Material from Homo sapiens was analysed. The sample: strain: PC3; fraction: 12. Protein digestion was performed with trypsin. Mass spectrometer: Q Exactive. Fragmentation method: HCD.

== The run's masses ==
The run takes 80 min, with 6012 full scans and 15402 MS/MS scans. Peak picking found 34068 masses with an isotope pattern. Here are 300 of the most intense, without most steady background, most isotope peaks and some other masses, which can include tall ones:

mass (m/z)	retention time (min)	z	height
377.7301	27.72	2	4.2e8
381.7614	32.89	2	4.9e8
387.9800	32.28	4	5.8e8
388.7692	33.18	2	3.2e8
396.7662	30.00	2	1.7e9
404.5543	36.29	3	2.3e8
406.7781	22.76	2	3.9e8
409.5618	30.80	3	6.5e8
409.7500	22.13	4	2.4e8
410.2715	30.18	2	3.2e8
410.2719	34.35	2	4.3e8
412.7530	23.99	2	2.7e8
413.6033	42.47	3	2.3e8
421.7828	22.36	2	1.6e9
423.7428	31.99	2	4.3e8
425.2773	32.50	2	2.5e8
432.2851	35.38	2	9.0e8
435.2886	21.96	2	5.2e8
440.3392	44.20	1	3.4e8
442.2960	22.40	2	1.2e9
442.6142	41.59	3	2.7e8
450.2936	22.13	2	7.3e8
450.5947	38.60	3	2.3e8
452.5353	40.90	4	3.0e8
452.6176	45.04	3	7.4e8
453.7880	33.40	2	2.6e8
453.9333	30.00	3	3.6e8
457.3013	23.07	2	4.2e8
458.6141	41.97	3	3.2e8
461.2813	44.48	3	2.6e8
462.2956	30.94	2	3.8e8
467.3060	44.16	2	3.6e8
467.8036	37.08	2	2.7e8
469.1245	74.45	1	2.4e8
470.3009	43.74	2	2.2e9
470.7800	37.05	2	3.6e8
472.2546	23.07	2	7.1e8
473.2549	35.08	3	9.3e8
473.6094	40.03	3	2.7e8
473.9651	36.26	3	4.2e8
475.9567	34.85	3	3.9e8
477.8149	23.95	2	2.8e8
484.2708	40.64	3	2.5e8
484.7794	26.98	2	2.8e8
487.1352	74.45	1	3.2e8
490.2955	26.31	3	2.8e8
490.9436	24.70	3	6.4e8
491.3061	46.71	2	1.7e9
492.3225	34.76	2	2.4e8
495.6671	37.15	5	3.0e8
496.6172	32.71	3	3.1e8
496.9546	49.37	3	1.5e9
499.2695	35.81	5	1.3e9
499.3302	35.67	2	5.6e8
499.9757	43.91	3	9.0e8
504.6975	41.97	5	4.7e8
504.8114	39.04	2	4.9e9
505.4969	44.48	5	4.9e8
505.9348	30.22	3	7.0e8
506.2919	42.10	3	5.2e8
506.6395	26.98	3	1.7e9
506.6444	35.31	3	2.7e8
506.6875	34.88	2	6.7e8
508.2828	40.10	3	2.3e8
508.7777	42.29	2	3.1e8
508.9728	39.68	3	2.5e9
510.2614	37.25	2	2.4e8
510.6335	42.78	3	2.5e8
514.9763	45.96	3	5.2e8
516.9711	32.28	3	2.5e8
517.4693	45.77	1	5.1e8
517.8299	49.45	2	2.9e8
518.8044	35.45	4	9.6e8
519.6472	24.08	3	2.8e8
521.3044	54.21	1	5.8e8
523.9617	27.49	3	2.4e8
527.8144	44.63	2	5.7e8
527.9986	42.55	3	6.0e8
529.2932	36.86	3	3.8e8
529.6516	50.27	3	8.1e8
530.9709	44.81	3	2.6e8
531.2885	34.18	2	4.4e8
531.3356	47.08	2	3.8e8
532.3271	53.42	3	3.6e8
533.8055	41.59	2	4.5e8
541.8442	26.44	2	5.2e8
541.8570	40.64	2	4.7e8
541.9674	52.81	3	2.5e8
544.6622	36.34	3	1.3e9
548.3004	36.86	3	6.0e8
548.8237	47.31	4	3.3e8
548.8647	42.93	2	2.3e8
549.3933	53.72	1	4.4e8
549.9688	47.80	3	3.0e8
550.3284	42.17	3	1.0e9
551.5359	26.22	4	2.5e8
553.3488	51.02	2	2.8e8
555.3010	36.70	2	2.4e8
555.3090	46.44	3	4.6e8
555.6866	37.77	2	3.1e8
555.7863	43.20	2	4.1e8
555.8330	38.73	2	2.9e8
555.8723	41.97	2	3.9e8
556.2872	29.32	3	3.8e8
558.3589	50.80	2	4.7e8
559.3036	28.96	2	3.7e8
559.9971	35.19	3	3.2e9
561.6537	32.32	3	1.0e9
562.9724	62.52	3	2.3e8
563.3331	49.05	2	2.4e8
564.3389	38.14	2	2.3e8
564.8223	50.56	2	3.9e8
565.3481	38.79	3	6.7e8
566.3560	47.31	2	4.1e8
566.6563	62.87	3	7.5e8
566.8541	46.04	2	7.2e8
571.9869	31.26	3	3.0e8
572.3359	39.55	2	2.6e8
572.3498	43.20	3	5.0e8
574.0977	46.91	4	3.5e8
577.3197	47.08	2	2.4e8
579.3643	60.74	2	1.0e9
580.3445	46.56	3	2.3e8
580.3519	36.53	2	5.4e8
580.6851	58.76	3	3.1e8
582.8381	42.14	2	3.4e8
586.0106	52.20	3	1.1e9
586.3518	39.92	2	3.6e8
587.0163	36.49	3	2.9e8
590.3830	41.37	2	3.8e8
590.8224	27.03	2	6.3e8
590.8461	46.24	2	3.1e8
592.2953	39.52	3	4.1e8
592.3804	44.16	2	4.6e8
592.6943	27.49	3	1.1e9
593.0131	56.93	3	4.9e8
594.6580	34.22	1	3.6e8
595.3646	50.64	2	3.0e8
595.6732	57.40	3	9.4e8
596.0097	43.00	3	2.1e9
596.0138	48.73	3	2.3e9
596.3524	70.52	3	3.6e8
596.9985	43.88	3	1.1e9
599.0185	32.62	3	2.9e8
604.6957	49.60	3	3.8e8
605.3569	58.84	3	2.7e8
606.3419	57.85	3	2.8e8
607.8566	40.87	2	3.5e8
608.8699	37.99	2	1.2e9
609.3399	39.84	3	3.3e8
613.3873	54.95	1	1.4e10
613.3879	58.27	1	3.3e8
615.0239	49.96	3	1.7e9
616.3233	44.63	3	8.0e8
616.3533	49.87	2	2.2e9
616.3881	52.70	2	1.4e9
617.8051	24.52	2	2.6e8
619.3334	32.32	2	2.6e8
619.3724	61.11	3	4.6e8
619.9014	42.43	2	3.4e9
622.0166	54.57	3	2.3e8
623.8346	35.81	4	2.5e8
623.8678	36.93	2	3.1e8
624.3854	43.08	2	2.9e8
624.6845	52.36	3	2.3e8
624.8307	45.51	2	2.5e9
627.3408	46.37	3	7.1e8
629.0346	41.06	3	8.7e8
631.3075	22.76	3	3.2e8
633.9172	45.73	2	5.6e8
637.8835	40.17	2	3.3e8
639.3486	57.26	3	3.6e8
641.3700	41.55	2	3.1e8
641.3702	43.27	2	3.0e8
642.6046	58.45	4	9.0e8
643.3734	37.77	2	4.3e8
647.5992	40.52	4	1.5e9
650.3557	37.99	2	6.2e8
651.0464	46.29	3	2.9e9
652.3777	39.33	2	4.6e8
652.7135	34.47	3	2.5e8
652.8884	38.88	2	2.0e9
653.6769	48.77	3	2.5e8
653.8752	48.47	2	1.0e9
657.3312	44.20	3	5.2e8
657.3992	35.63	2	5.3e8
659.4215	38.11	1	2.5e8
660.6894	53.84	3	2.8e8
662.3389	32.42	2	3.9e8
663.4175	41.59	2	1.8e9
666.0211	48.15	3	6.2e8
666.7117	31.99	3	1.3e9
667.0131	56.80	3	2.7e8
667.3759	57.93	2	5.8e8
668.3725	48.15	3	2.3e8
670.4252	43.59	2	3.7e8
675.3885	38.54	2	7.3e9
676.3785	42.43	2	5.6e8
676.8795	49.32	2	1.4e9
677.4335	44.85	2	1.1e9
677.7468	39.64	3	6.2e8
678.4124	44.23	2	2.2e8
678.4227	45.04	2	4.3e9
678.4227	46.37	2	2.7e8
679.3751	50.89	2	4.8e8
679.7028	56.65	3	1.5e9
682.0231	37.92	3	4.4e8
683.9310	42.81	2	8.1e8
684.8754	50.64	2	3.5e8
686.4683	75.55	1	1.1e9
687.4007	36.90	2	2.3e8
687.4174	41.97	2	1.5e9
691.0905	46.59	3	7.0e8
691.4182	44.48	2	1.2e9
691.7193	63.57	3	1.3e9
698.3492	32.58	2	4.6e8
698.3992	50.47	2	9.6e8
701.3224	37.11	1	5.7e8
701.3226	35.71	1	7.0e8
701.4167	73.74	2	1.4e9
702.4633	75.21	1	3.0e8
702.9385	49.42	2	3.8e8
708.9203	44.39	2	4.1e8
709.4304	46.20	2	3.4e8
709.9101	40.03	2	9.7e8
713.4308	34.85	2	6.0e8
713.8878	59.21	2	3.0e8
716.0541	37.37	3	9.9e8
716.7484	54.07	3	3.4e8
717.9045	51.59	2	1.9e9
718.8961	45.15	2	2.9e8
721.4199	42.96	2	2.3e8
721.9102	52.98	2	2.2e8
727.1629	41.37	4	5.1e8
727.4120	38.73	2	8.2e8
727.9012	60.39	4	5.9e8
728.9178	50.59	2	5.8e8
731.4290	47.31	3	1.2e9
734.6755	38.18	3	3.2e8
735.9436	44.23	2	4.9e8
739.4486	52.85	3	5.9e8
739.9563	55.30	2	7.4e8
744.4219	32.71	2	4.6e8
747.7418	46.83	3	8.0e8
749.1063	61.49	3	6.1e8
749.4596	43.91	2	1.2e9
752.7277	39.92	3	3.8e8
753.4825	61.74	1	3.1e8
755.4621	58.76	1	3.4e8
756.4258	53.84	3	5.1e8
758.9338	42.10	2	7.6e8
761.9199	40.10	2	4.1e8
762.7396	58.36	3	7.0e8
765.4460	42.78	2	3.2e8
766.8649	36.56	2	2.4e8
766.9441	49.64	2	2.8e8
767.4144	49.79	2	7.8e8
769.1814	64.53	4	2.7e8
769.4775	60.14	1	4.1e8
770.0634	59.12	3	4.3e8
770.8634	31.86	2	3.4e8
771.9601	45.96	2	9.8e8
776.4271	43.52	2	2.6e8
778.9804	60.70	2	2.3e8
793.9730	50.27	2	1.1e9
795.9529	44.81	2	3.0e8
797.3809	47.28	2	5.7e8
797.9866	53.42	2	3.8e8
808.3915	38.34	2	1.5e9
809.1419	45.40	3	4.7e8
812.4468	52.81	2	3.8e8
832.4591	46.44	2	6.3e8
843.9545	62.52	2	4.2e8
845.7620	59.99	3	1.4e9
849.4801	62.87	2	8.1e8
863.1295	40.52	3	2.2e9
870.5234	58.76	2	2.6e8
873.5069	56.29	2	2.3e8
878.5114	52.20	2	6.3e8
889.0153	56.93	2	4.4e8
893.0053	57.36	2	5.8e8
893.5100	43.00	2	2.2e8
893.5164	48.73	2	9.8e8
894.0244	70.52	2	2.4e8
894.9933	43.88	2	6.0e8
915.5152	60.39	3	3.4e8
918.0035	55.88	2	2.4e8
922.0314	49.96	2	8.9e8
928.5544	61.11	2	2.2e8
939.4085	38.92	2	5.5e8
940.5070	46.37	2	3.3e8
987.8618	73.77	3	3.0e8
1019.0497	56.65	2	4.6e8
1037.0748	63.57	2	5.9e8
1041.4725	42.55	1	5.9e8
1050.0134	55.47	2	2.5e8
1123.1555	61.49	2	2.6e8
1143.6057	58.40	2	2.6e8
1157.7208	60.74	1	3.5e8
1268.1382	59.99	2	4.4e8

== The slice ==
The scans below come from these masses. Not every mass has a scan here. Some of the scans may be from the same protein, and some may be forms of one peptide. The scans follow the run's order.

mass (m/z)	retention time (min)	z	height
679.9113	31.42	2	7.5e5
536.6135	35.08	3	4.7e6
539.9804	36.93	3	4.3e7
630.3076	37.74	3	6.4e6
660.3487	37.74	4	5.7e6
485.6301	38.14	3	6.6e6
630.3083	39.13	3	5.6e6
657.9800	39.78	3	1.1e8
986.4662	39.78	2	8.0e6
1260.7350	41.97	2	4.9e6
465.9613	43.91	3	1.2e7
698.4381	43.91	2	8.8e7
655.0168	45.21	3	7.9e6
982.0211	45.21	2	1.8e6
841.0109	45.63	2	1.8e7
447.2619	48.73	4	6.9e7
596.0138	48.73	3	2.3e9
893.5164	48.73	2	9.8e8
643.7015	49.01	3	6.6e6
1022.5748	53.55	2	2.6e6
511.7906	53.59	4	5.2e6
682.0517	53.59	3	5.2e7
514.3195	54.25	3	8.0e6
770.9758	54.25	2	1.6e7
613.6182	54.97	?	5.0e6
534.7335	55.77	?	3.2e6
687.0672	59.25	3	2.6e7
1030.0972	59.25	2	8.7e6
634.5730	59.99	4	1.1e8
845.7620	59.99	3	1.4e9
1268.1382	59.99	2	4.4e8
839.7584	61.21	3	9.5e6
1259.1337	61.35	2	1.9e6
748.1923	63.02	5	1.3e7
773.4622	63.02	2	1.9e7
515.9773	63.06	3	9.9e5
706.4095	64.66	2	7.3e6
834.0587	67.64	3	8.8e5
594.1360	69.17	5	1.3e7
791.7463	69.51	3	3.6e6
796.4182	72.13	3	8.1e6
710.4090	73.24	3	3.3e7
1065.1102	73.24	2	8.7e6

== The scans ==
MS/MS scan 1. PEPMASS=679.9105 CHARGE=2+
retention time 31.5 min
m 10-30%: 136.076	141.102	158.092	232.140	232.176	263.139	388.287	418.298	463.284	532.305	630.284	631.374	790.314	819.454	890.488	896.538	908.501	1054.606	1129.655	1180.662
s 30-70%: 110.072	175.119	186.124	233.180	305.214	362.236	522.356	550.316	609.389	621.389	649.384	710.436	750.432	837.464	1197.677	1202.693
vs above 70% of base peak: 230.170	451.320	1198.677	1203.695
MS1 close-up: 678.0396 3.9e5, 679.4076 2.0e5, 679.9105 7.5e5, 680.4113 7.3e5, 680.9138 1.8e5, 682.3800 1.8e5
Possible sequences:
1. [+304.2071]-GTSVTSAK[+304.2071], probability 99%
From: Serine hydrolase BPHL (BPHL, Q86WA6)
Annotation:
- y1, 451.320
- y2, 522.356
- y3, 609.389
- y4, 710.436
- y6, 896.538
- b1, 362.236
- b2, 463.284
- b3, 550.316
- b4, 649.384
- b5, 750.432
- b6, 837.464
- b7, 908.501
- b3-H2O, 532.305
- b4-H2O, 631.374
- b6-H2O, 819.454
- b7-H2O, 890.488
- a4, 621.389
- whole tag, 305.214

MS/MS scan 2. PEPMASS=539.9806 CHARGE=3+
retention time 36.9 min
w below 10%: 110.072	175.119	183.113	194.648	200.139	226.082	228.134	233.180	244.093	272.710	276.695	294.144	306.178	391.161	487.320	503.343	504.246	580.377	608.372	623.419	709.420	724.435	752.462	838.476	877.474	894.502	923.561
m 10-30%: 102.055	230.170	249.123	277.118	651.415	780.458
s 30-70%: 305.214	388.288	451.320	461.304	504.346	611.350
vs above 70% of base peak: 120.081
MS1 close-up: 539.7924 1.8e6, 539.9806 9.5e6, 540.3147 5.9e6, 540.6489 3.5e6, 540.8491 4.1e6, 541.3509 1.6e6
Possible sequences:
1. AK[+304.2071]FENLC[+57.0215]K[+304.2071], probability 99%
From: Heat shock protein HSP 90-beta (HSP90AB1, P08238) (or a close relative)
Annotation:
- y1, 451.320
- y2, 611.350
- y2(2+), 306.178
- y3, 724.435
- y4, 838.476
- b2, 504.346
- b3, 651.415
- b4, 780.458
- b5, 894.502
- b2-NH3, 487.320
- b5-NH3, 877.474
- a3, 623.419
- a4, 752.462
- int. NL-CO, 200.139
- int. EN-H2O, 226.082
- int. NL, 228.134
- int. EN, 244.093
- int. FE-CO, 249.123
- int. FE, 277.118
- int. FEN, 391.161
- int. FENL, 504.246
- int. K[+304.2071]F, 580.377
- int. K[+304.2071]FE, 709.420
- imm E, 102.055
- imm F, 120.081
- whole tag, 305.214

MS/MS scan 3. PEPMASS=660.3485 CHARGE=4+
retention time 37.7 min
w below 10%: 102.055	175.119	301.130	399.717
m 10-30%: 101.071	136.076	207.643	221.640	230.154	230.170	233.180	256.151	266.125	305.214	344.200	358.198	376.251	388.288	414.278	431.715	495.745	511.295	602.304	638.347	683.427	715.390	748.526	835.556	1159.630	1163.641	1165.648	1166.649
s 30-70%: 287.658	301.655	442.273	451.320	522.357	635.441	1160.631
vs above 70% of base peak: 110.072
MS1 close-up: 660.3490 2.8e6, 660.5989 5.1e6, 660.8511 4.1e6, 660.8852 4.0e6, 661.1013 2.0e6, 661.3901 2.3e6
Possible sequences:
1. [+304.2071]-HC[+57.0215]IM[+15.9949]QANAEYHQSILAK[+304.2071], probability 99%
From: Programmed cell death 6-interacting protein (PDCD6IP, Q8WUM4)
Annotation:
- y1, 451.320
- y2, 522.357
- y3, 635.441
- y4, 748.526
- y5, 835.556
- b1, 442.273
- b1(2+), 221.640
- b2, 602.304
- b2(2+), 301.655
- b3, 715.390
- b3(2+), 358.198
- b4(2+), 431.715
- b5(2+), 495.745
- a1, 414.278
- int. HQ, 266.125
- int. YH, 301.130
- imm Q, 101.071
- imm E, 102.055
- imm H, 110.072
- imm Y, 136.076
- whole tag, 305.214

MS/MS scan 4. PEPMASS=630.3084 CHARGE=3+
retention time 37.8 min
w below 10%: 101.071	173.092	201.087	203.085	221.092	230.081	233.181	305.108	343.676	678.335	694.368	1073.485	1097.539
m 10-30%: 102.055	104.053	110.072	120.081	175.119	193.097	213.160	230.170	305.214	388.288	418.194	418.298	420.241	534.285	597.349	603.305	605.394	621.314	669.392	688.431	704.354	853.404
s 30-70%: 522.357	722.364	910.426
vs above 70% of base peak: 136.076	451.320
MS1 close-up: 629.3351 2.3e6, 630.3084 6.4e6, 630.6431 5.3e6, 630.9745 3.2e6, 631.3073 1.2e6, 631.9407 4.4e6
Possible sequences:
1. [+304.2071]-DNSTMGYM[+15.9949]M[+15.9949]AK[+304.2071], probability 99%
From: Heat shock protein HSP 90-beta (HSP90AB1, P08238) (or a close relative)
Annotation:
- y1, 451.320
- y2, 522.357
- y3, 669.392
- b1, 420.241
- b2, 534.285
- b3, 621.314
- b4, 722.364
- b5, 853.404
- b6, 910.426
- b7, 1073.485
- y3-CH4SO, 605.394
- b3-H2O, 603.305
- b4-H2O, 704.354
- a4, 694.368
- int. GY-CO, 193.097
- int. GY, 221.092
- imm M, 104.053
- imm Y, 136.076
- whole tag, 305.214

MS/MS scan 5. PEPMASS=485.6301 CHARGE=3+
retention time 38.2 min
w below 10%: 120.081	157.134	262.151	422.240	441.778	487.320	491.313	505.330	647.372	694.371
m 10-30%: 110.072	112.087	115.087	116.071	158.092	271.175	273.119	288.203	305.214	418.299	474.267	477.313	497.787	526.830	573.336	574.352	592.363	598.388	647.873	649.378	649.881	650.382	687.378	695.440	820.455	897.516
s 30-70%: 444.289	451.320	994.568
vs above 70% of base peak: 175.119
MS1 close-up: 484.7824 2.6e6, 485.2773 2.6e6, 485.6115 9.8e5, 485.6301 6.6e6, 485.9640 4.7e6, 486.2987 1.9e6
Possible sequences:
1. [+304.2071]-RPPINVAIDR, probability 99%
From: Ribonuclease P protein subunit p30 (RPP30, P78346)
Annotation:
- y1, 175.119
- y4, 474.267
- y5, 573.336
- y6, 687.378
- y8, 897.516
- y9, 994.568
- y9(2+), 497.787
- b5(2+), 441.778
- b6(2+), 491.313
- b7(2+), 526.830
- y1-NH3, 158.092
- y2-NH3, 273.119
- b2-NH3(2+), 271.175
- int. PPIN, 422.240
- imm R-NH3, 112.087
- whole tag, 305.214

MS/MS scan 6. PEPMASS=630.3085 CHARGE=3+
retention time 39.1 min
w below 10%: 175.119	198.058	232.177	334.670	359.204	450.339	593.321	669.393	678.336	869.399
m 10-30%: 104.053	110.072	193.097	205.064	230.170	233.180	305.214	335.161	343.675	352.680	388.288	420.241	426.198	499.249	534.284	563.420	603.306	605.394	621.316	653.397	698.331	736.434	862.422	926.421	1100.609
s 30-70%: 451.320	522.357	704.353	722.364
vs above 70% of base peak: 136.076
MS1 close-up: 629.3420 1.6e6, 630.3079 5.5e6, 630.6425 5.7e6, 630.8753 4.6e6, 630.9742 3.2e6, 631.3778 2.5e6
The same precursor as scan 4. A modification may sit on another residue here, which would move the fragments between the two sites. The peaks in common include that scan's b1, b2, b3, b4, y1 and y2.
Possible sequences:
1. [+304.2071]-DNSTM[+15.9949]GYM[+15.9949]MAK[+304.2071], probability 65%
2. [+304.2071]-DNSTM[+15.9949]GYMM[+15.9949]AK[+304.2071], probability 35%
From: Heat shock protein HSP 90-beta (HSP90AB1, P08238) (or a close relative)
Annotation under the best match:
- y1, 451.320
- y2, 522.357
- y3, 653.397
- b1, 420.241
- b2, 534.284
- b3, 621.316
- b4, 722.364
- b5, 869.399
- b6, 926.421
- y4-CH4SO, 736.434
- b3-H2O, 603.306
- b4-H2O, 704.353
- b6-CH4SO, 862.422
- a3, 593.321
- int. M[+15.9949]G, 205.064
- imm M, 104.053
- imm Y, 136.076
- whole tag, 305.214

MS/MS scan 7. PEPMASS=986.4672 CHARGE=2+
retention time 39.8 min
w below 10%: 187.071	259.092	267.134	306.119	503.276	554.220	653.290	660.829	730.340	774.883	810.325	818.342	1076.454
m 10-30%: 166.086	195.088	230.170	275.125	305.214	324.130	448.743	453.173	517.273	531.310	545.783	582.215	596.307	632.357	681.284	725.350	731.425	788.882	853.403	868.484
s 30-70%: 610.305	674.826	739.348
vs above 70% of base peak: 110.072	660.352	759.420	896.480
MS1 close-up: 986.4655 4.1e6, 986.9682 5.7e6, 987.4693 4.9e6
Possible sequences:
1. [+304.2071]-PEEVHHGEEEVETF, probability 99%
From: Heat shock protein HSP 90-beta (HSP90AB1, P08238) (or a close relative)
Annotation:
- y1, 166.086
- y2, 267.134
- y9, 1076.454
- b2, 531.310
- b3, 660.352
- b4, 759.420
- b5, 896.480
- b7(2+), 545.783
- b8(2+), 610.305
- b9(2+), 674.826
- b10(2+), 739.348
- b11(2+), 788.882
- b12(2+), 853.403
- b10-H2O(2+), 730.340
- a3, 632.357
- a4, 731.425
- a5, 868.484
- int. GE, 187.071
- int. HG, 195.088
- int. EE, 259.092
- int. HH, 275.125
- int. HGE-H2O, 306.119
- int. HGE, 324.130
- int. HGEE, 453.173
- imm H, 110.072
- whole tag, 305.214

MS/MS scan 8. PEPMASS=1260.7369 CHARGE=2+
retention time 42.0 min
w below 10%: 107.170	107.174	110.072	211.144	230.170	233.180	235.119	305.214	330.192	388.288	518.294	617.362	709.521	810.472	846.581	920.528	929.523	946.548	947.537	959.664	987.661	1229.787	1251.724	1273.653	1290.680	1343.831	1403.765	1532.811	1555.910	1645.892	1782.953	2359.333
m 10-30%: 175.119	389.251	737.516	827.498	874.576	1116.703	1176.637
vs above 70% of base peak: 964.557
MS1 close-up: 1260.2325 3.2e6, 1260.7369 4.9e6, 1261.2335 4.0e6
Possible sequences:
1. [+304.2071]-K[+304.2071]HLEINPDHPIVETLR at M+1, probability 99%
From: Heat shock protein HSP 90-beta (HSP90AB1, P08238)
Annotation:
- y1, 175.119
- y3, 389.251
- y4, 518.294
- y5, 617.362
- y7, 827.498
- y8, 964.557
- y10, 1176.637
- y11, 1290.680
- y12, 1403.765
- y13, 1532.811
- y14, 1645.892
- y15, 1782.953
- b1, 737.516
- b2, 874.576
- b3, 987.661
- b4, 1116.703
- b5, 1229.787
- b6, 1343.831
- b8, 1555.910
- y7-NH3, 810.472
- y8-H2O, 946.548
- y8-NH3, 947.537
- y11-NH3, 1273.653
- a1, 709.521
- a2, 846.581
- a3, 959.664
- parent-NH3(2+), 1251.724
- int. PI, 211.144
- int. HP, 235.119
- imm H, 110.072
- whole tag, 305.214

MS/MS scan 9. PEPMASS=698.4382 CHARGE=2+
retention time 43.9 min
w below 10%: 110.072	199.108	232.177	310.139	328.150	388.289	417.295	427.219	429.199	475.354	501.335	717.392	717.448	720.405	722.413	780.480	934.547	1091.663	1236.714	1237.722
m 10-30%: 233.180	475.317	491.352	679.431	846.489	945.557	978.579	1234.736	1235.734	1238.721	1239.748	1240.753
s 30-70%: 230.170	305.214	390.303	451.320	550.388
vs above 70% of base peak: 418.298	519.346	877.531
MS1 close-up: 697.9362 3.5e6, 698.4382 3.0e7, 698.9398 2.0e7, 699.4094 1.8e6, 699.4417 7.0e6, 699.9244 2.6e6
Possible sequences:
1. [+304.2071]-LTPTEVK[+304.2071], probability 99%
From: Proteasome subunit alpha type-2 (PSMA2, P25787)
Annotation:
- y1, 451.320
- y2, 550.388
- y3, 679.431
- y4, 780.480
- y5, 877.531
- y6, 978.579
- b1, 418.298
- b2, 519.346
- b4, 717.448
- b5, 846.489
- b6, 945.557
- b2-H2O, 501.335
- a1, 390.303
- a2, 491.352
- int. TP, 199.108
- int. PTE-H2O, 310.139
- int. PTE, 328.150
- int. PTEV, 427.219
- int. TPTE, 429.199
- whole tag, 305.214

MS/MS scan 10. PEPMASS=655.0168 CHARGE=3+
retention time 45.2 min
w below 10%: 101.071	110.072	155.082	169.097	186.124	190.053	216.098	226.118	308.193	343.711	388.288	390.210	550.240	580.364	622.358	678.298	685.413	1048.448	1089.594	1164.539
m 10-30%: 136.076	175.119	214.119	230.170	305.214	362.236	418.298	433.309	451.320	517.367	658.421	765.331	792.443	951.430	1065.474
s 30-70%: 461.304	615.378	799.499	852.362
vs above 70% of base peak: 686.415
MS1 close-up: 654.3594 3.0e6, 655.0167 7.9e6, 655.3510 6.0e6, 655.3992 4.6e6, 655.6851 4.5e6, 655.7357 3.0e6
Possible sequences:
1. [+304.2071]-GVPGAIVNVSSQC[+57.0215]SQR, probability 99%
From: L-xylulose reductase (DCXR, Q7Z4W1)
Annotation:
- y1, 175.119
- y3, 390.210
- y4, 550.240
- y5, 678.298
- y6, 765.331
- y7, 852.362
- y8, 951.430
- y9, 1065.474
- y10, 1164.539
- b1, 362.236
- b2, 461.304
- b4, 615.378
- b5, 686.415
- b6, 799.499
- y9-NH3, 1048.448
- a2, 433.309
- a5, 658.421
- int. PG, 155.082
- int. VN-CO, 186.124
- int. VN, 214.119
- int. SQ, 216.098
- int. PGA, 226.118
- imm Q, 101.071
- whole tag, 305.214

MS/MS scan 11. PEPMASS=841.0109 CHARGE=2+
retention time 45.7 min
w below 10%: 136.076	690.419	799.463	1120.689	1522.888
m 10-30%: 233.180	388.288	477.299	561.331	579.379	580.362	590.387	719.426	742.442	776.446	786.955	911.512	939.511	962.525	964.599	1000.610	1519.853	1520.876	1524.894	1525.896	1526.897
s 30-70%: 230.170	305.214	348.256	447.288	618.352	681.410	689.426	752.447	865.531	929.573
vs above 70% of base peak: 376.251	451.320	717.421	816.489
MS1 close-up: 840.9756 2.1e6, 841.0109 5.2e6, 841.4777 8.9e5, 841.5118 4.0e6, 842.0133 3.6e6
Possible sequences:
1. [+304.2071]-AANGVVLATEK[+304.2071], probability 99%
From: Proteasome subunit alpha type-2 (PSMA2, P25787)
Annotation:
- y1, 451.320
- y2, 580.362
- y3, 681.410
- y4, 752.447
- y5, 865.531
- y6, 964.599
- y8, 1120.689
- b1, 376.251
- b2, 447.288
- b3, 561.331
- b4, 618.352
- b5, 717.421
- b6, 816.489
- b7, 929.573
- b8, 1000.610
- b6-NH3, 799.463
- a1, 348.256
- a5, 689.426
- whole tag, 305.214
Another precursor seems to contribute: [+304.2071]-ATIEGYYQK[+304.2071]/2 at m/z 840.98, with b2 477.299, y2 579.379, b3 590.387, b4 719.426, y3 742.442, b5 776.446, b6 939.511, y5 962.525

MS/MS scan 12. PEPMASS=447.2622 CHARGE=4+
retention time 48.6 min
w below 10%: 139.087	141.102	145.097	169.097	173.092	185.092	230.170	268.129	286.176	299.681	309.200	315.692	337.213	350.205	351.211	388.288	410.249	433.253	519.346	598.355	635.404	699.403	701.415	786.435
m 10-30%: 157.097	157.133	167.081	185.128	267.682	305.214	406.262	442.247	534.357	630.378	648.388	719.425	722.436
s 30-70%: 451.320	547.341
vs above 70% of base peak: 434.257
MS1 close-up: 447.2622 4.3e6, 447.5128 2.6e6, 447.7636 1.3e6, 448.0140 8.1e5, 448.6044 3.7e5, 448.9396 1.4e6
Possible sequences:
1. [+304.2071]-EITALAPSTM[+15.9949]K[+304.2071], probability 99%
From: Actin, cytoplasmic 1 (ACTB, P60709) (or a close relative)
Annotation:
- y1, 451.320
- y2, 598.355
- y2(2+), 299.681
- y3, 699.403
- y3(2+), 350.205
- y4, 786.435
- y5(2+), 442.247
- b1, 434.257
- b2, 547.341
- b3, 648.388
- b4, 719.425
- y2-CH4SO, 534.357
- y2-CH4SO(2+), 267.682
- y3-CH4SO, 635.404
- y4-CH4SO, 722.436
- y5-CH4SO(2+), 410.249
- b3-H2O, 630.378
- b4-H2O, 701.415
- a1, 406.262
- a2, 519.346
- int. AP-CO, 141.102
- int. TA-CO, 145.097
- int. PS-CO, 157.097
- int. AL-CO, 157.133
- int. PS-H2O, 167.081
- int. AP, 169.097
- int. TA, 173.092
- int. PS, 185.092
- int. AL, 185.128
- int. ITA, 286.176
- whole tag, 305.214

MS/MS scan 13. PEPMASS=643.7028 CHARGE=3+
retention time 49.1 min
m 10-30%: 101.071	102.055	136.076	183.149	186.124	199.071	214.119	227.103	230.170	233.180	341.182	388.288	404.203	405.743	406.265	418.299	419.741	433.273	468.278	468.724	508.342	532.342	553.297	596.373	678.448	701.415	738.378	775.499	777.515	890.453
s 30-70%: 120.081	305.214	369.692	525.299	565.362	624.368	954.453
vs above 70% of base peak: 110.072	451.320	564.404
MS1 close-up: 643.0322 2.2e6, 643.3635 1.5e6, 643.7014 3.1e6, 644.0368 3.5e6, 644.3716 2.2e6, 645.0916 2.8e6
Possible sequences:
1. [+304.2071]-TM[+15.9949]QGSEVVNVLK[+304.2071], probability 99%
From: Programmed cell death 6-interacting protein (PDCD6IP, Q8WUM4)
Annotation:
- y1, 451.320
- y2, 564.404
- y4, 777.515
- y8(2+), 596.373
- b1, 406.265
- b2, 553.297
- b4, 738.378
- b6, 954.453
- b6-CH4SO, 890.453
- a2, 525.299
- imm Q, 101.071
- imm E, 102.055
- whole tag, 305.214

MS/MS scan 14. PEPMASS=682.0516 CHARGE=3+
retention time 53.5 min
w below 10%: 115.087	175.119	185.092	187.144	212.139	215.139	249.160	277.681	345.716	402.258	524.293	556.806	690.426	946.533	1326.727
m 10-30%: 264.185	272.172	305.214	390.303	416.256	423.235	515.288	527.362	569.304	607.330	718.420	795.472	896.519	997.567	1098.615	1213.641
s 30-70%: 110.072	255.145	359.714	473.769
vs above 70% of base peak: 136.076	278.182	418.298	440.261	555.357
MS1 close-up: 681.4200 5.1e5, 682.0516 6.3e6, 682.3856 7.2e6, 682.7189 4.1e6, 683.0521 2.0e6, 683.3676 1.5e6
Possible sequences:
1. [+304.2071]-IHYLDTTTLIEPAPR, probability 99%
From: Crk-like protein (CRKL, P46109)
Annotation:
- y1, 175.119
- y2, 272.172
- y4, 440.261
- y5, 569.304
- y7, 795.472
- y8, 896.519
- y9, 997.567
- y10, 1098.615
- y11, 1213.641
- y11(2+), 607.330
- y12, 1326.727
- b1, 418.298
- b2, 555.357
- b2(2+), 278.182
- b3, 718.420
- b3(2+), 359.714
- b4(2+), 416.256
- b5, 946.533
- b5(2+), 473.769
- b6(2+), 524.293
- y2-NH3, 255.145
- y4-NH3, 423.235
- b6-H2O(2+), 515.288
- a1, 390.303
- a2, 527.362
- a3, 690.426
- int. TL-CO, 187.144
- int. TL, 215.139
- imm H, 110.072
- imm Y, 136.076
- whole tag, 305.214

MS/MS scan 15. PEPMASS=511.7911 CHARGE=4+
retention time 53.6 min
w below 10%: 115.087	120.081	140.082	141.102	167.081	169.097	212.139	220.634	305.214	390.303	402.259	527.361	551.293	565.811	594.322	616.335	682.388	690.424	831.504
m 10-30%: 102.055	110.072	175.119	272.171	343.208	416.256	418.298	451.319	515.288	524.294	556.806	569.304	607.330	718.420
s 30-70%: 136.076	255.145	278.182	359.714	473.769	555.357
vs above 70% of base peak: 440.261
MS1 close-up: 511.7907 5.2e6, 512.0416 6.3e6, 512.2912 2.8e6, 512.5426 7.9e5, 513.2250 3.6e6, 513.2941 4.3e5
The same neutral mass as scan 14, at another charge and at about the same time. The peaks in common include scan 14's b4(2+), b5(2+), b6(2+), y1, y2, y4, y5 and y11(2+).
Possible sequences:
1. [+304.2071]-IHYLDTTTLIEPAPR, probability 99%
From: Crk-like protein (CRKL, P46109)
Annotation:
- y1, 175.119
- y2, 272.171
- y3, 343.208
- y4, 440.261
- y4(2+), 220.634
- y5, 569.304
- y6, 682.388
- y11(2+), 607.330
- b1, 418.298
- b2, 555.357
- b2(2+), 278.182
- b3, 718.420
- b3(2+), 359.714
- b4, 831.504
- b4(2+), 416.256
- b5(2+), 473.769
- b6(2+), 524.294
- y2-NH3, 255.145
- y5-H2O, 551.293
- b6-H2O(2+), 515.288
- b7-H2O(2+), 565.811
- b8-H2O(2+), 616.335
- a1, 390.303
- a2, 527.361
- a3, 690.424
- int. PA-CO, 141.102
- int. PA, 169.097
- imm E, 102.055
- imm H, 110.072
- imm Y, 136.076
- whole tag, 305.214

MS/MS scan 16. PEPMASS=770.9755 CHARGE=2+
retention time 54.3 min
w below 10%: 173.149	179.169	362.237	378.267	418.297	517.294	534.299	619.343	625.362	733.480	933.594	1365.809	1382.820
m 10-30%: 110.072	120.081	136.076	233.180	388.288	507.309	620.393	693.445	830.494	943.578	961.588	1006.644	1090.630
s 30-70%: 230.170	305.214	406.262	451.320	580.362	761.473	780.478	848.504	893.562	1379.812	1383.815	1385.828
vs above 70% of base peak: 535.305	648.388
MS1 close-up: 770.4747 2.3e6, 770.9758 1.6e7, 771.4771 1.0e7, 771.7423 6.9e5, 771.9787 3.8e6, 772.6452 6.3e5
Possible sequences:
1. [+304.2071]-TEILSLEK[+304.2071], probability 99%
From: NIF3-like protein 1 (NIF3L1, Q9GZT8)
Annotation:
- y1, 451.320
- y2, 580.362
- y3, 693.445
- y4, 780.478
- y5, 893.562
- y6, 1006.644
- b1, 406.262
- b2, 535.305
- b3, 648.388
- b4, 761.473
- b5, 848.504
- b6, 961.588
- b7, 1090.630
- b2-H2O, 517.294
- b5-H2O, 830.494
- b6-H2O, 943.578
- a1, 378.267
- a2, 507.309
- a3, 620.393
- a4, 733.480
- a6, 933.594
- whole tag, 305.214

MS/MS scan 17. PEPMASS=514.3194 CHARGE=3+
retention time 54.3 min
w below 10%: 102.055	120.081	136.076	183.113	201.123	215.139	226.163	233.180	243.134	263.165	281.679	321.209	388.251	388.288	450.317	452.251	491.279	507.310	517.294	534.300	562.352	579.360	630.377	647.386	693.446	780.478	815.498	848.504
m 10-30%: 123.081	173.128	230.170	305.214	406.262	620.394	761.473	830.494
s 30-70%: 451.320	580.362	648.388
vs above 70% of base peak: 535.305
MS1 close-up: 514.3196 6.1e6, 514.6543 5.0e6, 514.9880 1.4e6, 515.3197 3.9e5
The same neutral mass as scan 16, at another charge and at about the same time. Recurring here: scan 16's b2, b3, b4, b5, y1, y2, y3 and y4.
Possible sequences:
1. [+304.2071]-TEILSLEK[+304.2071], probability 99%
From: NIF3-like protein 1 (NIF3L1, Q9GZT8)
Annotation:
- y1, 451.320
- y1(2+), 226.163
- y2, 580.362
- y3, 693.446
- y4, 780.478
- b1, 406.262
- b2, 535.305
- b3, 648.388
- b4, 761.473
- b5, 848.504
- y2-H2O, 562.352
- y2-H2O(2+), 281.679
- b2-H2O, 517.294
- b3-H2O, 630.377
- b5-H2O, 830.494
- a2, 507.310
- a3, 620.394
- int. LS-CO, 173.128
- int. LS-H2O, 183.113
- int. LS, 201.123
- int. EI-CO, 215.139
- int. EI, 243.134
- imm E, 102.055
- whole tag, 305.214

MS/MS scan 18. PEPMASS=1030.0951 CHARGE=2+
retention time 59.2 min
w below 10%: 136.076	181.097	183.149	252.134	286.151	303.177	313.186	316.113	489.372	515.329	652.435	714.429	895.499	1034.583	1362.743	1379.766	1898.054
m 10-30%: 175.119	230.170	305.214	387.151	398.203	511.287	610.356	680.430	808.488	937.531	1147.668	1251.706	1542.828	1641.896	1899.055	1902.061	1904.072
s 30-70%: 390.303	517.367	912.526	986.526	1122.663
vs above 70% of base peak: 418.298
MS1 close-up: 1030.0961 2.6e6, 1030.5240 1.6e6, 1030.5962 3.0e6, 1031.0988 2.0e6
Possible sequences:
1. [+304.2071]-LVYQEPIPTAQLVQR, probability 99%
From: Proteasome subunit alpha type-2 (PSMA2, P25787)
Annotation:
- y1, 175.119
- y2, 303.177
- y4, 515.329
- y6, 714.429
- y8, 912.526
- y10, 1122.663
- y11, 1251.706
- y12, 1379.766
- y13, 1542.828
- y14, 1641.896
- b1, 418.298
- b2, 517.367
- b3, 680.430
- b4, 808.488
- b5, 937.531
- b6, 1034.583
- b7, 1147.668
- y2-NH3, 286.151
- y8-NH3, 895.499
- y12-NH3, 1362.743
- a1, 390.303
- a2, 489.372
- a3, 652.435
- int. AQL, 313.186
- int. PTAQ, 398.203
- int. PTAQL, 511.287
- int. PTAQLV, 610.356
- imm Y, 136.076
- whole tag, 305.214

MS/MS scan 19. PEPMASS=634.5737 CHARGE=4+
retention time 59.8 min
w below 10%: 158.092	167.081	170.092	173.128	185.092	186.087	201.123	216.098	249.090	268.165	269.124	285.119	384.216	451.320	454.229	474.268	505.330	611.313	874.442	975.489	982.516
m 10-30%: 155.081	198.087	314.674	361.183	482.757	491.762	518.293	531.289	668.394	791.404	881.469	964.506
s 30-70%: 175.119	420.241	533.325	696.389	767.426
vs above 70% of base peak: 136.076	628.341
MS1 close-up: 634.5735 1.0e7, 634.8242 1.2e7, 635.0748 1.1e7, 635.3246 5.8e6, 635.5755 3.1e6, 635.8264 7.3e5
Possible sequences:
1. [+304.2071]-DLYANTVLSGGTTM[+15.9949]YPGIADR, probability 99%
From: Actin, cytoplasmic 1 (ACTB, P60709) (or a close relative)
Annotation:
- y1, 175.119
- y3, 361.183
- y4, 474.268
- y5, 531.289
- y6, 628.341
- y6(2+), 314.674
- y7, 791.404
- b1, 420.241
- b2, 533.325
- b3, 696.389
- b4, 767.426
- b5, 881.469
- b6, 982.516
- y1-NH3, 158.092
- y6-NH3, 611.313
- y8-CH4SO, 874.442
- y9-CH4SO, 975.489
- b6-H2O, 964.506
- a2, 505.330
- a3, 668.394
- int. PG, 155.081
- int. TV-CO, 173.128
- int. AN, 186.087
- int. NT-H2O, 198.087
- int. TV, 201.123
- int. NT, 216.098
- int. TM[+15.9949], 249.090
- int. PGI, 268.165
- int. PGIAD, 454.229
- imm Y, 136.076

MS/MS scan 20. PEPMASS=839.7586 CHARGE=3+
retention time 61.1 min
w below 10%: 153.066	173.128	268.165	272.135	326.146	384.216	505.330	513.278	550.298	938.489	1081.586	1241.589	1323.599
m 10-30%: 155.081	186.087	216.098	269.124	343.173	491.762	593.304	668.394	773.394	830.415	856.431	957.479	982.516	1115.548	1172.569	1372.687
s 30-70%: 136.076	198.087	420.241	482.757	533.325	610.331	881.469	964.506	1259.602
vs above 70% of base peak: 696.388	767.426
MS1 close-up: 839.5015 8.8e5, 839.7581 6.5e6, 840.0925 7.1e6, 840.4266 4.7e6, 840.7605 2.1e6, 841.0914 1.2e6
Compared with scan 19, the neutral mass is about 18.01 Da lighter. Recurring here: that scan's b1, b2, b3, b4, b5 and b6. Moved by the same mass: that scan's y3 to 343.173, y5 to 513.278, y6 to 610.331, y7 to 773.394.
Possible sequences:
1. [+304.2071]-DLYANTVLSGGTTM[+15.9949]YPGIAD[-18.0106]R, probability 85%
2. something unlisted, probability 15%
From: Actin, cytoplasmic 1 (ACTB, P60709) (or a close relative)
Annotation:
- y2, 272.135
- y3, 343.173
- y5, 513.278
- y6, 610.331
- y7, 773.394
- y13, 1323.599
- b1, 420.241
- b2, 533.325
- b3, 696.388
- b4, 767.426
- b5, 881.469
- b6, 982.516
- b7, 1081.586
- y3-NH3, 326.146
- y6-NH3, 593.304
- y8-CH4SO, 856.431
- y9-CH4SO, 957.479
- y11-CH4SO, 1115.548
- y12-CH4SO, 1172.569
- y13-CH4SO, 1259.602
- y14-CH4SO, 1372.687
- b6-H2O, 964.506
- a2, 505.330
- a3, 668.394
- int. PG, 155.081
- int. AN, 186.087
- int. NT-H2O, 198.087
- int. NT, 216.098
- int. PGI, 268.165
- imm Y, 136.076

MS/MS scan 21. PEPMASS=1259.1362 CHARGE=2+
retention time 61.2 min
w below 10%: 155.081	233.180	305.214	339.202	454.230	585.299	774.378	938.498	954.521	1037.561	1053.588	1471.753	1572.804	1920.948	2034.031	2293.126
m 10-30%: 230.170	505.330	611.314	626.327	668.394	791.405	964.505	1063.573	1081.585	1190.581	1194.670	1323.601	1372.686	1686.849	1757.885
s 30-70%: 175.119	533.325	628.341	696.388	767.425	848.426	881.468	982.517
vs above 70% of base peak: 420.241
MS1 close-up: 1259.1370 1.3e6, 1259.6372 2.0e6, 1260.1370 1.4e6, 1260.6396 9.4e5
Possible sequences:
1. [+304.2071]-DLYANTVLSGGT[-18.0106]TM[+15.9949]YPGIADR, probability 30%
2. [+304.2071]-DLYANTVLSGGTT[-18.0106]M[+15.9949]YPGIADR, probability 30%
3. [+304.2071]-DLYANTVLS[-18.0106]GGTTM[+15.9949]YPGIADR, probability 30%
From: Actin, cytoplasmic 1 (ACTB, P60709) (or a close relative)
Annotation under the best match:
- y1, 175.119
- y6, 628.341
- y7, 791.405
- y13, 1323.601
- b1, 420.241
- b2, 533.325
- b3, 696.388
- b4, 767.425
- b5, 881.468
- b6, 982.517
- b7, 1081.585
- b8, 1194.670
- y6-NH3, 611.314
- y7-NH3, 774.378
- y14-CH4SO, 1372.686
- y15-CH4SO, 1471.753
- y16-CH4SO, 1572.804
- y17-CH4SO, 1686.849
- y18-CH4SO, 1757.885
- y19-CH4SO, 1920.948
- y20-CH4SO, 2034.031
- b6-H2O, 964.505
- b7-H2O, 1063.573
- a2, 505.330
- a3, 668.394
- a6, 954.521
- a7, 1053.588
- int. PG, 155.081
- int. PGIA, 339.202
- int. PGIAD, 454.230
- whole tag, 305.214

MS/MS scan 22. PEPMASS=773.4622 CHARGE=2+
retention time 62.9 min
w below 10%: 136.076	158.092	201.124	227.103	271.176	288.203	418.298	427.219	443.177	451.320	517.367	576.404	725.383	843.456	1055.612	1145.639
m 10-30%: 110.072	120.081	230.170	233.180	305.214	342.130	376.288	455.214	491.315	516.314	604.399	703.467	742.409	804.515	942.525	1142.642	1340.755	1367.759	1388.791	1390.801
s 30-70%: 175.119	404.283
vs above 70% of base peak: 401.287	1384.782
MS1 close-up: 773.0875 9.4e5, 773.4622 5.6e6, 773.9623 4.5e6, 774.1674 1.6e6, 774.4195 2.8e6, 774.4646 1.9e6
Possible sequences:
1. [+304.2071]-VSIVTPEDILR, probability 99%
From: Ubiquitin carboxyl-terminal hydrolase 14 (USP14, P54578)
Annotation:
- y1, 175.119
- y2, 288.203
- y3, 401.287
- y4, 516.314
- y6, 742.409
- y7, 843.456
- y8, 942.525
- y9, 1055.612
- y10, 1142.642
- b1, 404.283
- b2, 491.315
- b3, 604.399
- b4, 703.467
- b5, 804.515
- b8, 1145.639
- y1-NH3, 158.092
- y2-NH3, 271.176
- y6-NH3, 725.383
- a1, 376.288
- a3, 576.404
- int. SI, 201.124
- int. PE, 227.103
- int. PED, 342.130
- int. VTPE, 427.219
- int. TPED, 443.177
- int. PEDI, 455.214
- whole tag, 305.214

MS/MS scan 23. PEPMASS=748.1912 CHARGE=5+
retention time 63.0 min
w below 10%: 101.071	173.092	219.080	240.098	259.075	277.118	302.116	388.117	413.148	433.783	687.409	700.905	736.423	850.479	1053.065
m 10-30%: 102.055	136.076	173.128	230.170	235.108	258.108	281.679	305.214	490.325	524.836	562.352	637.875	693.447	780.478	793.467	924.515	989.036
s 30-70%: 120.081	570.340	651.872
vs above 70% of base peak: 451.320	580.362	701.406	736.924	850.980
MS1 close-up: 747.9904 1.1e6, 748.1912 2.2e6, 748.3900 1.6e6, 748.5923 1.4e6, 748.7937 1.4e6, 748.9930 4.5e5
Possible sequences:
1. [+304.2071]-EK[+304.2071]LC[+57.0215]YVALDFEQEM[+15.9949]ATAASSSSLEK[+304.2071] at M+1, probability 99%
From: Actin, cytoplasmic 1 (ACTB, P60709) (or a close relative)
Annotation:
- y1, 451.320
- y2, 580.362
- y3, 693.447
- y4, 780.478
- b2(2+), 433.783
- b3(2+), 490.325
- b4(2+), 570.340
- b5(2+), 651.872
- b6(2+), 701.406
- b7(2+), 736.924
- b8(2+), 793.467
- b9(2+), 850.980
- b10(2+), 924.515
- b11(2+), 989.036
- b12(2+), 1053.065
- y2-H2O, 562.352
- y2-H2O(2+), 281.679
- y5-NH3, 850.479
- int. AT, 173.092
- int. M[+15.9949]A, 219.080
- int. EQ-H2O, 240.098
- int. EQ, 258.108
- int. FE, 277.118
- imm Q, 101.071
- imm E, 102.055
- imm F, 120.081
- imm Y, 136.076
- whole tag, 305.214

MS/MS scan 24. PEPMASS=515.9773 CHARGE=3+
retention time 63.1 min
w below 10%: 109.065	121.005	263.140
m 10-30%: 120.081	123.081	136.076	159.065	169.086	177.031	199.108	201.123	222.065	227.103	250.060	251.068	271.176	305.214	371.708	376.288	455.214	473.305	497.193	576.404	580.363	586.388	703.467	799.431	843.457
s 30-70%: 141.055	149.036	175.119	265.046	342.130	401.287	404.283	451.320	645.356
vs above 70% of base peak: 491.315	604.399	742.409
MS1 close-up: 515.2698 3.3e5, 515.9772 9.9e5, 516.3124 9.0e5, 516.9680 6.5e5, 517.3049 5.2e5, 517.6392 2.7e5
Same neutral mass as scan 22, at another charge and at about the same time. Recurring here: scan 22's b1, b2, b3, b4, y1, y3, y6 and y7.
Possible sequences:
1. [+304.2071]-VSIVTPEDILR, probability 99%
From: Ubiquitin carboxyl-terminal hydrolase 14 (USP14, P54578)
Annotation:
- y1, 175.119
- y3, 401.287
- y5, 645.356
- y6, 742.409
- y6(2+), 371.708
- y7, 843.457
- b1, 404.283
- b2, 491.315
- b3, 604.399
- b4, 703.467
- y2-NH3, 271.176
- b2-H2O, 473.305
- b3-H2O, 586.388
- a1, 376.288
- a3, 576.404
- int. TP, 199.108
- int. SI, 201.123
- int. PE, 227.103
- int. PED, 342.130
- int. PEDI, 455.214
- whole tag, 305.214

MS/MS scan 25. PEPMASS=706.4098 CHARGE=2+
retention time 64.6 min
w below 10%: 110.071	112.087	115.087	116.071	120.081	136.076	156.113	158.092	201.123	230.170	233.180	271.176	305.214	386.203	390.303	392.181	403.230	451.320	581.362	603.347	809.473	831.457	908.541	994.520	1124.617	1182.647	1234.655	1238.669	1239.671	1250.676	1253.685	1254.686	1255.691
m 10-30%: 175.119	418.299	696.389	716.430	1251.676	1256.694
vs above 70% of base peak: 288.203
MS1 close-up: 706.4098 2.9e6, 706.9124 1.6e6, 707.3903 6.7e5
Possible sequences:
1. [+304.2071]-LYDIVTDLR, probability 99%
From: D-2-hydroxyglutarate dehydrogenase, mitochondrial (D2HGDH, Q8N465)
Annotation:
- y1, 175.119
- y2, 288.203
- y3, 403.230
- y5, 603.347
- y6, 716.430
- y7, 831.457
- y8, 994.520
- b1, 418.299
- b2, 581.362
- b3, 696.389
- b4, 809.473
- b5, 908.541
- b7, 1124.617
- y1-NH3, 158.092
- y2-NH3, 271.176
- y3-NH3, 386.203
- a1, 390.303
- int. VT, 201.123
- int. YDI, 392.181
- imm R-NH3, 112.087
- imm Y, 136.076
- whole tag, 305.214

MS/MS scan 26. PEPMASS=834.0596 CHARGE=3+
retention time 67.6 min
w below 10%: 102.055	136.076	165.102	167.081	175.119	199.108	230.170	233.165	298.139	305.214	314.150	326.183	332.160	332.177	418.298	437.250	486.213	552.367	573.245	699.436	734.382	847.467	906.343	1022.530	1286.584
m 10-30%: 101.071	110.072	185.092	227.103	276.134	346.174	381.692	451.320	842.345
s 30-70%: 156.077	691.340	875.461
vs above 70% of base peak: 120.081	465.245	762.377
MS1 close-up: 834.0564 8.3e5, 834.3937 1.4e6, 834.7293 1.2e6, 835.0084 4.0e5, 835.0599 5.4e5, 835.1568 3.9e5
Possible sequences:
1. [+304.2071]-C[+57.0215]PEALFQPSFLGM[+15.9949]ESC[+57.0215]GIH, probability 99%
From: Actin, cytoplasmic 1 (ACTB, P60709) (or a close relative)
Annotation:
- y1, 156.077
- y3, 326.183
- y4, 486.213
- y5, 573.245
- y8, 906.343
- b1, 465.245
- b3, 691.340
- b4, 762.377
- b5, 875.461
- b6, 1022.530
- y8-CH4SO, 842.345
- y12-CH4SO, 1286.584
- a1, 437.250
- a4, 734.382
- a5, 847.467
- int. PS-H2O, 167.081
- int. PS, 185.092
- int. PE-CO, 199.108
- int. PE, 227.103
- int. FQ, 276.134
- int. PEA, 298.139
- int. PSF-H2O, 314.150
- int. PSF, 332.160
- imm Q, 101.071
- imm E, 102.055
- imm H, 110.072
- imm F, 120.081
- whole tag, 305.214

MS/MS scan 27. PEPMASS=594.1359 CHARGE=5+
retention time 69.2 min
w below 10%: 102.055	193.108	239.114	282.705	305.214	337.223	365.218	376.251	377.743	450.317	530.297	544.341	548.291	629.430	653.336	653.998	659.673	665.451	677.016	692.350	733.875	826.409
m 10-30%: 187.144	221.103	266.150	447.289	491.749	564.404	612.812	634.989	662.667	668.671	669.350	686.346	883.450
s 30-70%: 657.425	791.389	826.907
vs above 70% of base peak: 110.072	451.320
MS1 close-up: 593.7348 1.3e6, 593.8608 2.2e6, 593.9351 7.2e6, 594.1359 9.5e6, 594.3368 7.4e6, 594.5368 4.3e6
Possible sequences:
1. [+304.2071]-RYNEDLELEDAIHTAILTLK[+304.2071] at M+1, probability 99%
From: Proteasome subunit alpha type-2 (PSMA2, P25787)
Annotation:
- y1, 451.320
- y2, 564.404
- y2(2+), 282.705
- y3, 665.451
- y9(2+), 657.425
- b5(2+), 491.749
- b6(2+), 548.291
- b7(2+), 612.812
- b8(2+), 669.350
- b9(2+), 733.875
- b10(2+), 791.389
- b11(2+), 826.907
- b12(2+), 883.450
- b13(3+), 634.989
- b14(3+), 668.671
- b15(3+), 692.350
- int. HT-H2O, 221.103
- int. HT, 239.114
- imm E, 102.055
- imm H, 110.072
- whole tag, 305.214

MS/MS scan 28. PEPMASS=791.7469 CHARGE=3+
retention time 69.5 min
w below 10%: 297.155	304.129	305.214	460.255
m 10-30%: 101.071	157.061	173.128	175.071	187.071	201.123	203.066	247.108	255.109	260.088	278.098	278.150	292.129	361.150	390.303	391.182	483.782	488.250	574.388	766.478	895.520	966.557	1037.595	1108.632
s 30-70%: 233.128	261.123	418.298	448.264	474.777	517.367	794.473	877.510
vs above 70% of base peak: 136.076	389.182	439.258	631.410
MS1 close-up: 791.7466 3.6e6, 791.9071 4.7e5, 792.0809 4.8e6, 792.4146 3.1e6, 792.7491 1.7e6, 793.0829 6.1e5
Possible sequences:
1. [+304.2071]-IVNYTPDMTHSEVEK[+304.2071] at M+2, probability 30%
2. something unlisted, probability 70%
From: Collagenase 3 (MMP13, P45452), if the peptide is right
Annotation:
- b1, 418.298
- b2, 517.367
- b3, 631.410
- b4, 794.473
- b5, 895.520
- b5-H2O, 877.510
- a1, 390.303
- a4, 766.478
- imm Y, 136.076
- whole tag, 305.214

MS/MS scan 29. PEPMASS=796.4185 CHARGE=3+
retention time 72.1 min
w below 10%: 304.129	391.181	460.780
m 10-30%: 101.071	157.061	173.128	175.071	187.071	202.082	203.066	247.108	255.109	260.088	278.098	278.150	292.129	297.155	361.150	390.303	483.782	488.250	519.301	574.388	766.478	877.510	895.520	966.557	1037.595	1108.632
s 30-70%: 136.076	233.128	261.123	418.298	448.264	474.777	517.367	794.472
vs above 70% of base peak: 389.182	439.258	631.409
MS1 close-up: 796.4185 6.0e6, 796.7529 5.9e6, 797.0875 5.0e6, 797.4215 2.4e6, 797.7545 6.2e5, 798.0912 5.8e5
Possible sequences:
1. [+304.2071]-IVNYTPDM[+15.9949]THSEVEK[+304.2071], probability 85%
2. something unlisted, probability 15%
From: Collagenase 3 (MMP13, P45452)
Annotation:
- b1, 418.298
- b2, 517.367
- b3, 631.409
- b4, 794.472
- b5, 895.520
- b5-H2O, 877.510
- a1, 390.303
- a4, 766.478
- imm Y, 136.076

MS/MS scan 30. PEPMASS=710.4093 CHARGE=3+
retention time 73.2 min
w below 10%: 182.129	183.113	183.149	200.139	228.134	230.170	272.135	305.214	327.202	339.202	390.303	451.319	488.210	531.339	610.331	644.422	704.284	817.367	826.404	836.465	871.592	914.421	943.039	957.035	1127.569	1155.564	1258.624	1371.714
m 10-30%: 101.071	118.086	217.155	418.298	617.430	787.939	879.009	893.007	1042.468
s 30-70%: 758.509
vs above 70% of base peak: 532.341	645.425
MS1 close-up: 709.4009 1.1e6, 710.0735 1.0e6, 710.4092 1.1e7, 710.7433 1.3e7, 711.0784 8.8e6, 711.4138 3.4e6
Possible sequences:
1. [+304.2071]-INIILSETDRDPLQVV, probability 99%
From: NIF3-like protein 1 (NIF3L1, Q9GZT8)
Annotation:
- y1, 118.086
- y2, 217.155
- y11, 1258.624
- y12, 1371.714
- b1, 418.298
- b2, 532.341
- b3, 645.425
- b4, 758.509
- b5, 871.592
- b11(2+), 787.939
- b12(2+), 836.465
- b13(2+), 893.007
- b14(2+), 957.035
- y3-H2O, 327.202
- a1, 390.303
- a3, 617.430
- int. NI-CO, 200.139
- int. NI, 228.134
- int. DR, 272.135
- int. PLQ, 339.202
- int. TDRD, 488.210
- imm Q, 101.071
- whole tag, 305.214

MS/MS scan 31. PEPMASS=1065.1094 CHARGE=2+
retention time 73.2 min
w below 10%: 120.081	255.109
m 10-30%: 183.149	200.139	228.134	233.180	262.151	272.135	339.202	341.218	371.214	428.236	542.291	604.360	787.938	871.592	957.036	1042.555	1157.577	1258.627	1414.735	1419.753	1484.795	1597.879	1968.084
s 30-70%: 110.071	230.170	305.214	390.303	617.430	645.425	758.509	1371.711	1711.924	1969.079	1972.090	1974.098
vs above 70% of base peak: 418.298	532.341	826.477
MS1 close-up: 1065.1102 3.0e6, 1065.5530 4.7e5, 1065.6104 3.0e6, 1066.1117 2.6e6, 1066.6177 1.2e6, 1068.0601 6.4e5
The same neutral mass as scan 30, in a different charge state and at about the same time. The peaks in common include that scan's b2, b3, b4, b5, b11(2+), b14(2+), y11 and y12.
Possible sequences:
1. [+304.2071]-INIILSETDRDPLQVV, probability 99%
From: NIF3-like protein 1 (NIF3L1, Q9GZT8)
Annotation:
- y7, 826.477
- y9, 1042.555
- y11, 1258.627
- y12, 1371.711
- y13, 1484.795
- y14, 1597.879
- y15, 1711.924
- b1, 418.298
- b2, 532.341
- b3, 645.425
- b4, 758.509
- b5, 871.592
- b11(2+), 787.938
- b14(2+), 957.036
- a1, 390.303
- a3, 617.430
- int. NI-CO, 200.139
- int. NI, 228.134
- int. DR, 272.135
- int. PLQ, 339.202
- int. NII, 341.218
- whole tag, 305.214

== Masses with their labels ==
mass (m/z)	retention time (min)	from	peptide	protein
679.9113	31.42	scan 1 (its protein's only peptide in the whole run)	[+304.2071]-GTSVTSAK[+304.2071]	BPHL (rests on one peptide)
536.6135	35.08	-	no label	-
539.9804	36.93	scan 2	AK[+304.2071]FENLC[+57.0215]K[+304.2071]	HSP90AB1 (or a close relative)
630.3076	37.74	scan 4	[+304.2071]-DNSTMGYM[+15.9949]M[+15.9949]AK[+304.2071]	HSP90AB1 (or a close relative)
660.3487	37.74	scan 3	[+304.2071]-HC[+57.0215]IM[+15.9949]QANAEYHQSILAK[+304.2071]	PDCD6IP
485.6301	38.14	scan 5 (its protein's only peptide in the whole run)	[+304.2071]-RPPINVAIDR	RPP30 (rests on one peptide)
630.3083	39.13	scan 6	[+304.2071]-DNSTM[+15.9949]GYM[+15.9949]MAK[+304.2071] (site uncertain)	HSP90AB1 (or a close relative)
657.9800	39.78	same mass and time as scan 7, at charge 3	[+304.2071]-PEEVHHGEEEVETF	HSP90AB1 (or a close relative)
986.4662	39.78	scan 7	[+304.2071]-PEEVHHGEEEVETF	HSP90AB1 (or a close relative)
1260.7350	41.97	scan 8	[+304.2071]-K[+304.2071]HLEINPDHPIVETLR at M+1	HSP90AB1
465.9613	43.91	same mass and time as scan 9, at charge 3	[+304.2071]-LTPTEVK[+304.2071]	PSMA2
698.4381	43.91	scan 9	[+304.2071]-LTPTEVK[+304.2071]	PSMA2
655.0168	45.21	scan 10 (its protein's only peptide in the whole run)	[+304.2071]-GVPGAIVNVSSQC[+57.0215]SQR	DCXR (rests on one peptide)
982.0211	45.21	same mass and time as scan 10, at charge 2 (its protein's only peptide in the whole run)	[+304.2071]-GVPGAIVNVSSQC[+57.0215]SQR	DCXR (rests on one peptide)
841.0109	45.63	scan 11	[+304.2071]-AANGVVLATEK[+304.2071]	PSMA2
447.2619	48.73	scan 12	[+304.2071]-EITALAPSTM[+15.9949]K[+304.2071]	ACTB (or a close relative)
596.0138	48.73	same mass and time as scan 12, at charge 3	[+304.2071]-EITALAPSTM[+15.9949]K[+304.2071]	ACTB (or a close relative)
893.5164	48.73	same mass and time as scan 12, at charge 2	[+304.2071]-EITALAPSTM[+15.9949]K[+304.2071]	ACTB (or a close relative)
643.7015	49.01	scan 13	[+304.2071]-TM[+15.9949]QGSEVVNVLK[+304.2071]	PDCD6IP
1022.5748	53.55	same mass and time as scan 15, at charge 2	[+304.2071]-IHYLDTTTLIEPAPR	CRKL
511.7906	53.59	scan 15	[+304.2071]-IHYLDTTTLIEPAPR	CRKL
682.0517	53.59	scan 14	[+304.2071]-IHYLDTTTLIEPAPR	CRKL
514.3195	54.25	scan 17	[+304.2071]-TEILSLEK[+304.2071]	NIF3L1
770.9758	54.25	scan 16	[+304.2071]-TEILSLEK[+304.2071]	NIF3L1
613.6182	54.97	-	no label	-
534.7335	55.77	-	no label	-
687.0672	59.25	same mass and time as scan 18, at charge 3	[+304.2071]-LVYQEPIPTAQLVQR	PSMA2
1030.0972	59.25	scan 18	[+304.2071]-LVYQEPIPTAQLVQR	PSMA2
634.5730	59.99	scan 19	[+304.2071]-DLYANTVLSGGTTM[+15.9949]YPGIADR	ACTB (or a close relative)
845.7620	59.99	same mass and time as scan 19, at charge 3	[+304.2071]-DLYANTVLSGGTTM[+15.9949]YPGIADR	ACTB (or a close relative)
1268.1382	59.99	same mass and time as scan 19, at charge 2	[+304.2071]-DLYANTVLSGGTTM[+15.9949]YPGIADR	ACTB (or a close relative)
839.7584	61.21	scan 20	[+304.2071]-DLYANTVLSGGTTM[+15.9949]YPGIAD[-18.0106]R	ACTB (or a close relative)
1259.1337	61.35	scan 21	[+304.2071]-DLYANTVLSGGT[-18.0106]TM[+15.9949]YPGIADR (site uncertain)	ACTB (or a close relative)
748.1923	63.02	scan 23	[+304.2071]-EK[+304.2071]LC[+57.0215]YVALDFEQEM[+15.9949]ATAASSSSLEK[+304.2071] at M+1	ACTB (or a close relative)
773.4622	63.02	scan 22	[+304.2071]-VSIVTPEDILR	USP14
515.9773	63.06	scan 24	[+304.2071]-VSIVTPEDILR	USP14
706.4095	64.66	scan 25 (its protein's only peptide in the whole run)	[+304.2071]-LYDIVTDLR	D2HGDH (rests on one peptide)
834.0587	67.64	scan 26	[+304.2071]-C[+57.0215]PEALFQPSFLGM[+15.9949]ESC[+57.0215]GIH	ACTB (or a close relative)
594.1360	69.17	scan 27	[+304.2071]-RYNEDLELEDAIHTAILTLK[+304.2071] at M+1	PSMA2
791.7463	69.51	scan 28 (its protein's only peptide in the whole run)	[+304.2071]-IVNYTPDMTHSEVEK[+304.2071] at M+2 (only a guess)	MMP13, if the peptide is right (rests on one peptide)
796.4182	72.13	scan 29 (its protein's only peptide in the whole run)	[+304.2071]-IVNYTPDM[+15.9949]THSEVEK[+304.2071]	MMP13 (rests on one peptide)
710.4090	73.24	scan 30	[+304.2071]-INIILSETDRDPLQVV	NIF3L1
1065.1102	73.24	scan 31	[+304.2071]-INIILSETDRDPLQVV	NIF3L1

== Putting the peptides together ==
- Scans 2, 4, 6, 7 and 8: 4 peptides of Heat shock protein HSP 90-beta (HSP90AB1, P08238). These scans cover residues 2-15, 558-565 and 613-639 of its 724 residues. 3 of the peptides could also come from a close relative.
- Scans 3 and 13: 2 peptides of Programmed cell death 6-interacting protein (PDCD6IP, Q8WUM4). These scans cover residues 249-265 and 542-553 of its 868 residues.
- Scans 9, 11, 18 and 27: 4 peptides of Proteasome subunit alpha type-2 (PSMA2, P25787). These scans cover residues 40-50, 99-113, 177-196 and 221-227 of its 234 residues.
- Scans 12, 19, 20, 21, 23 and 26: 4 peptides of Actin, cytoplasmic 1 (ACTB, P60709). These scans cover residues 214-238, 257-275, 292-312 and 316-326 of its 375 residues. Each could also come from a close relative.
- Scans 16, 17, 30 and 31: 2 peptides of NIF3-like protein 1 (NIF3L1, Q9GZT8). These scans cover residues 235-242 and 362-377 of its 377 residues.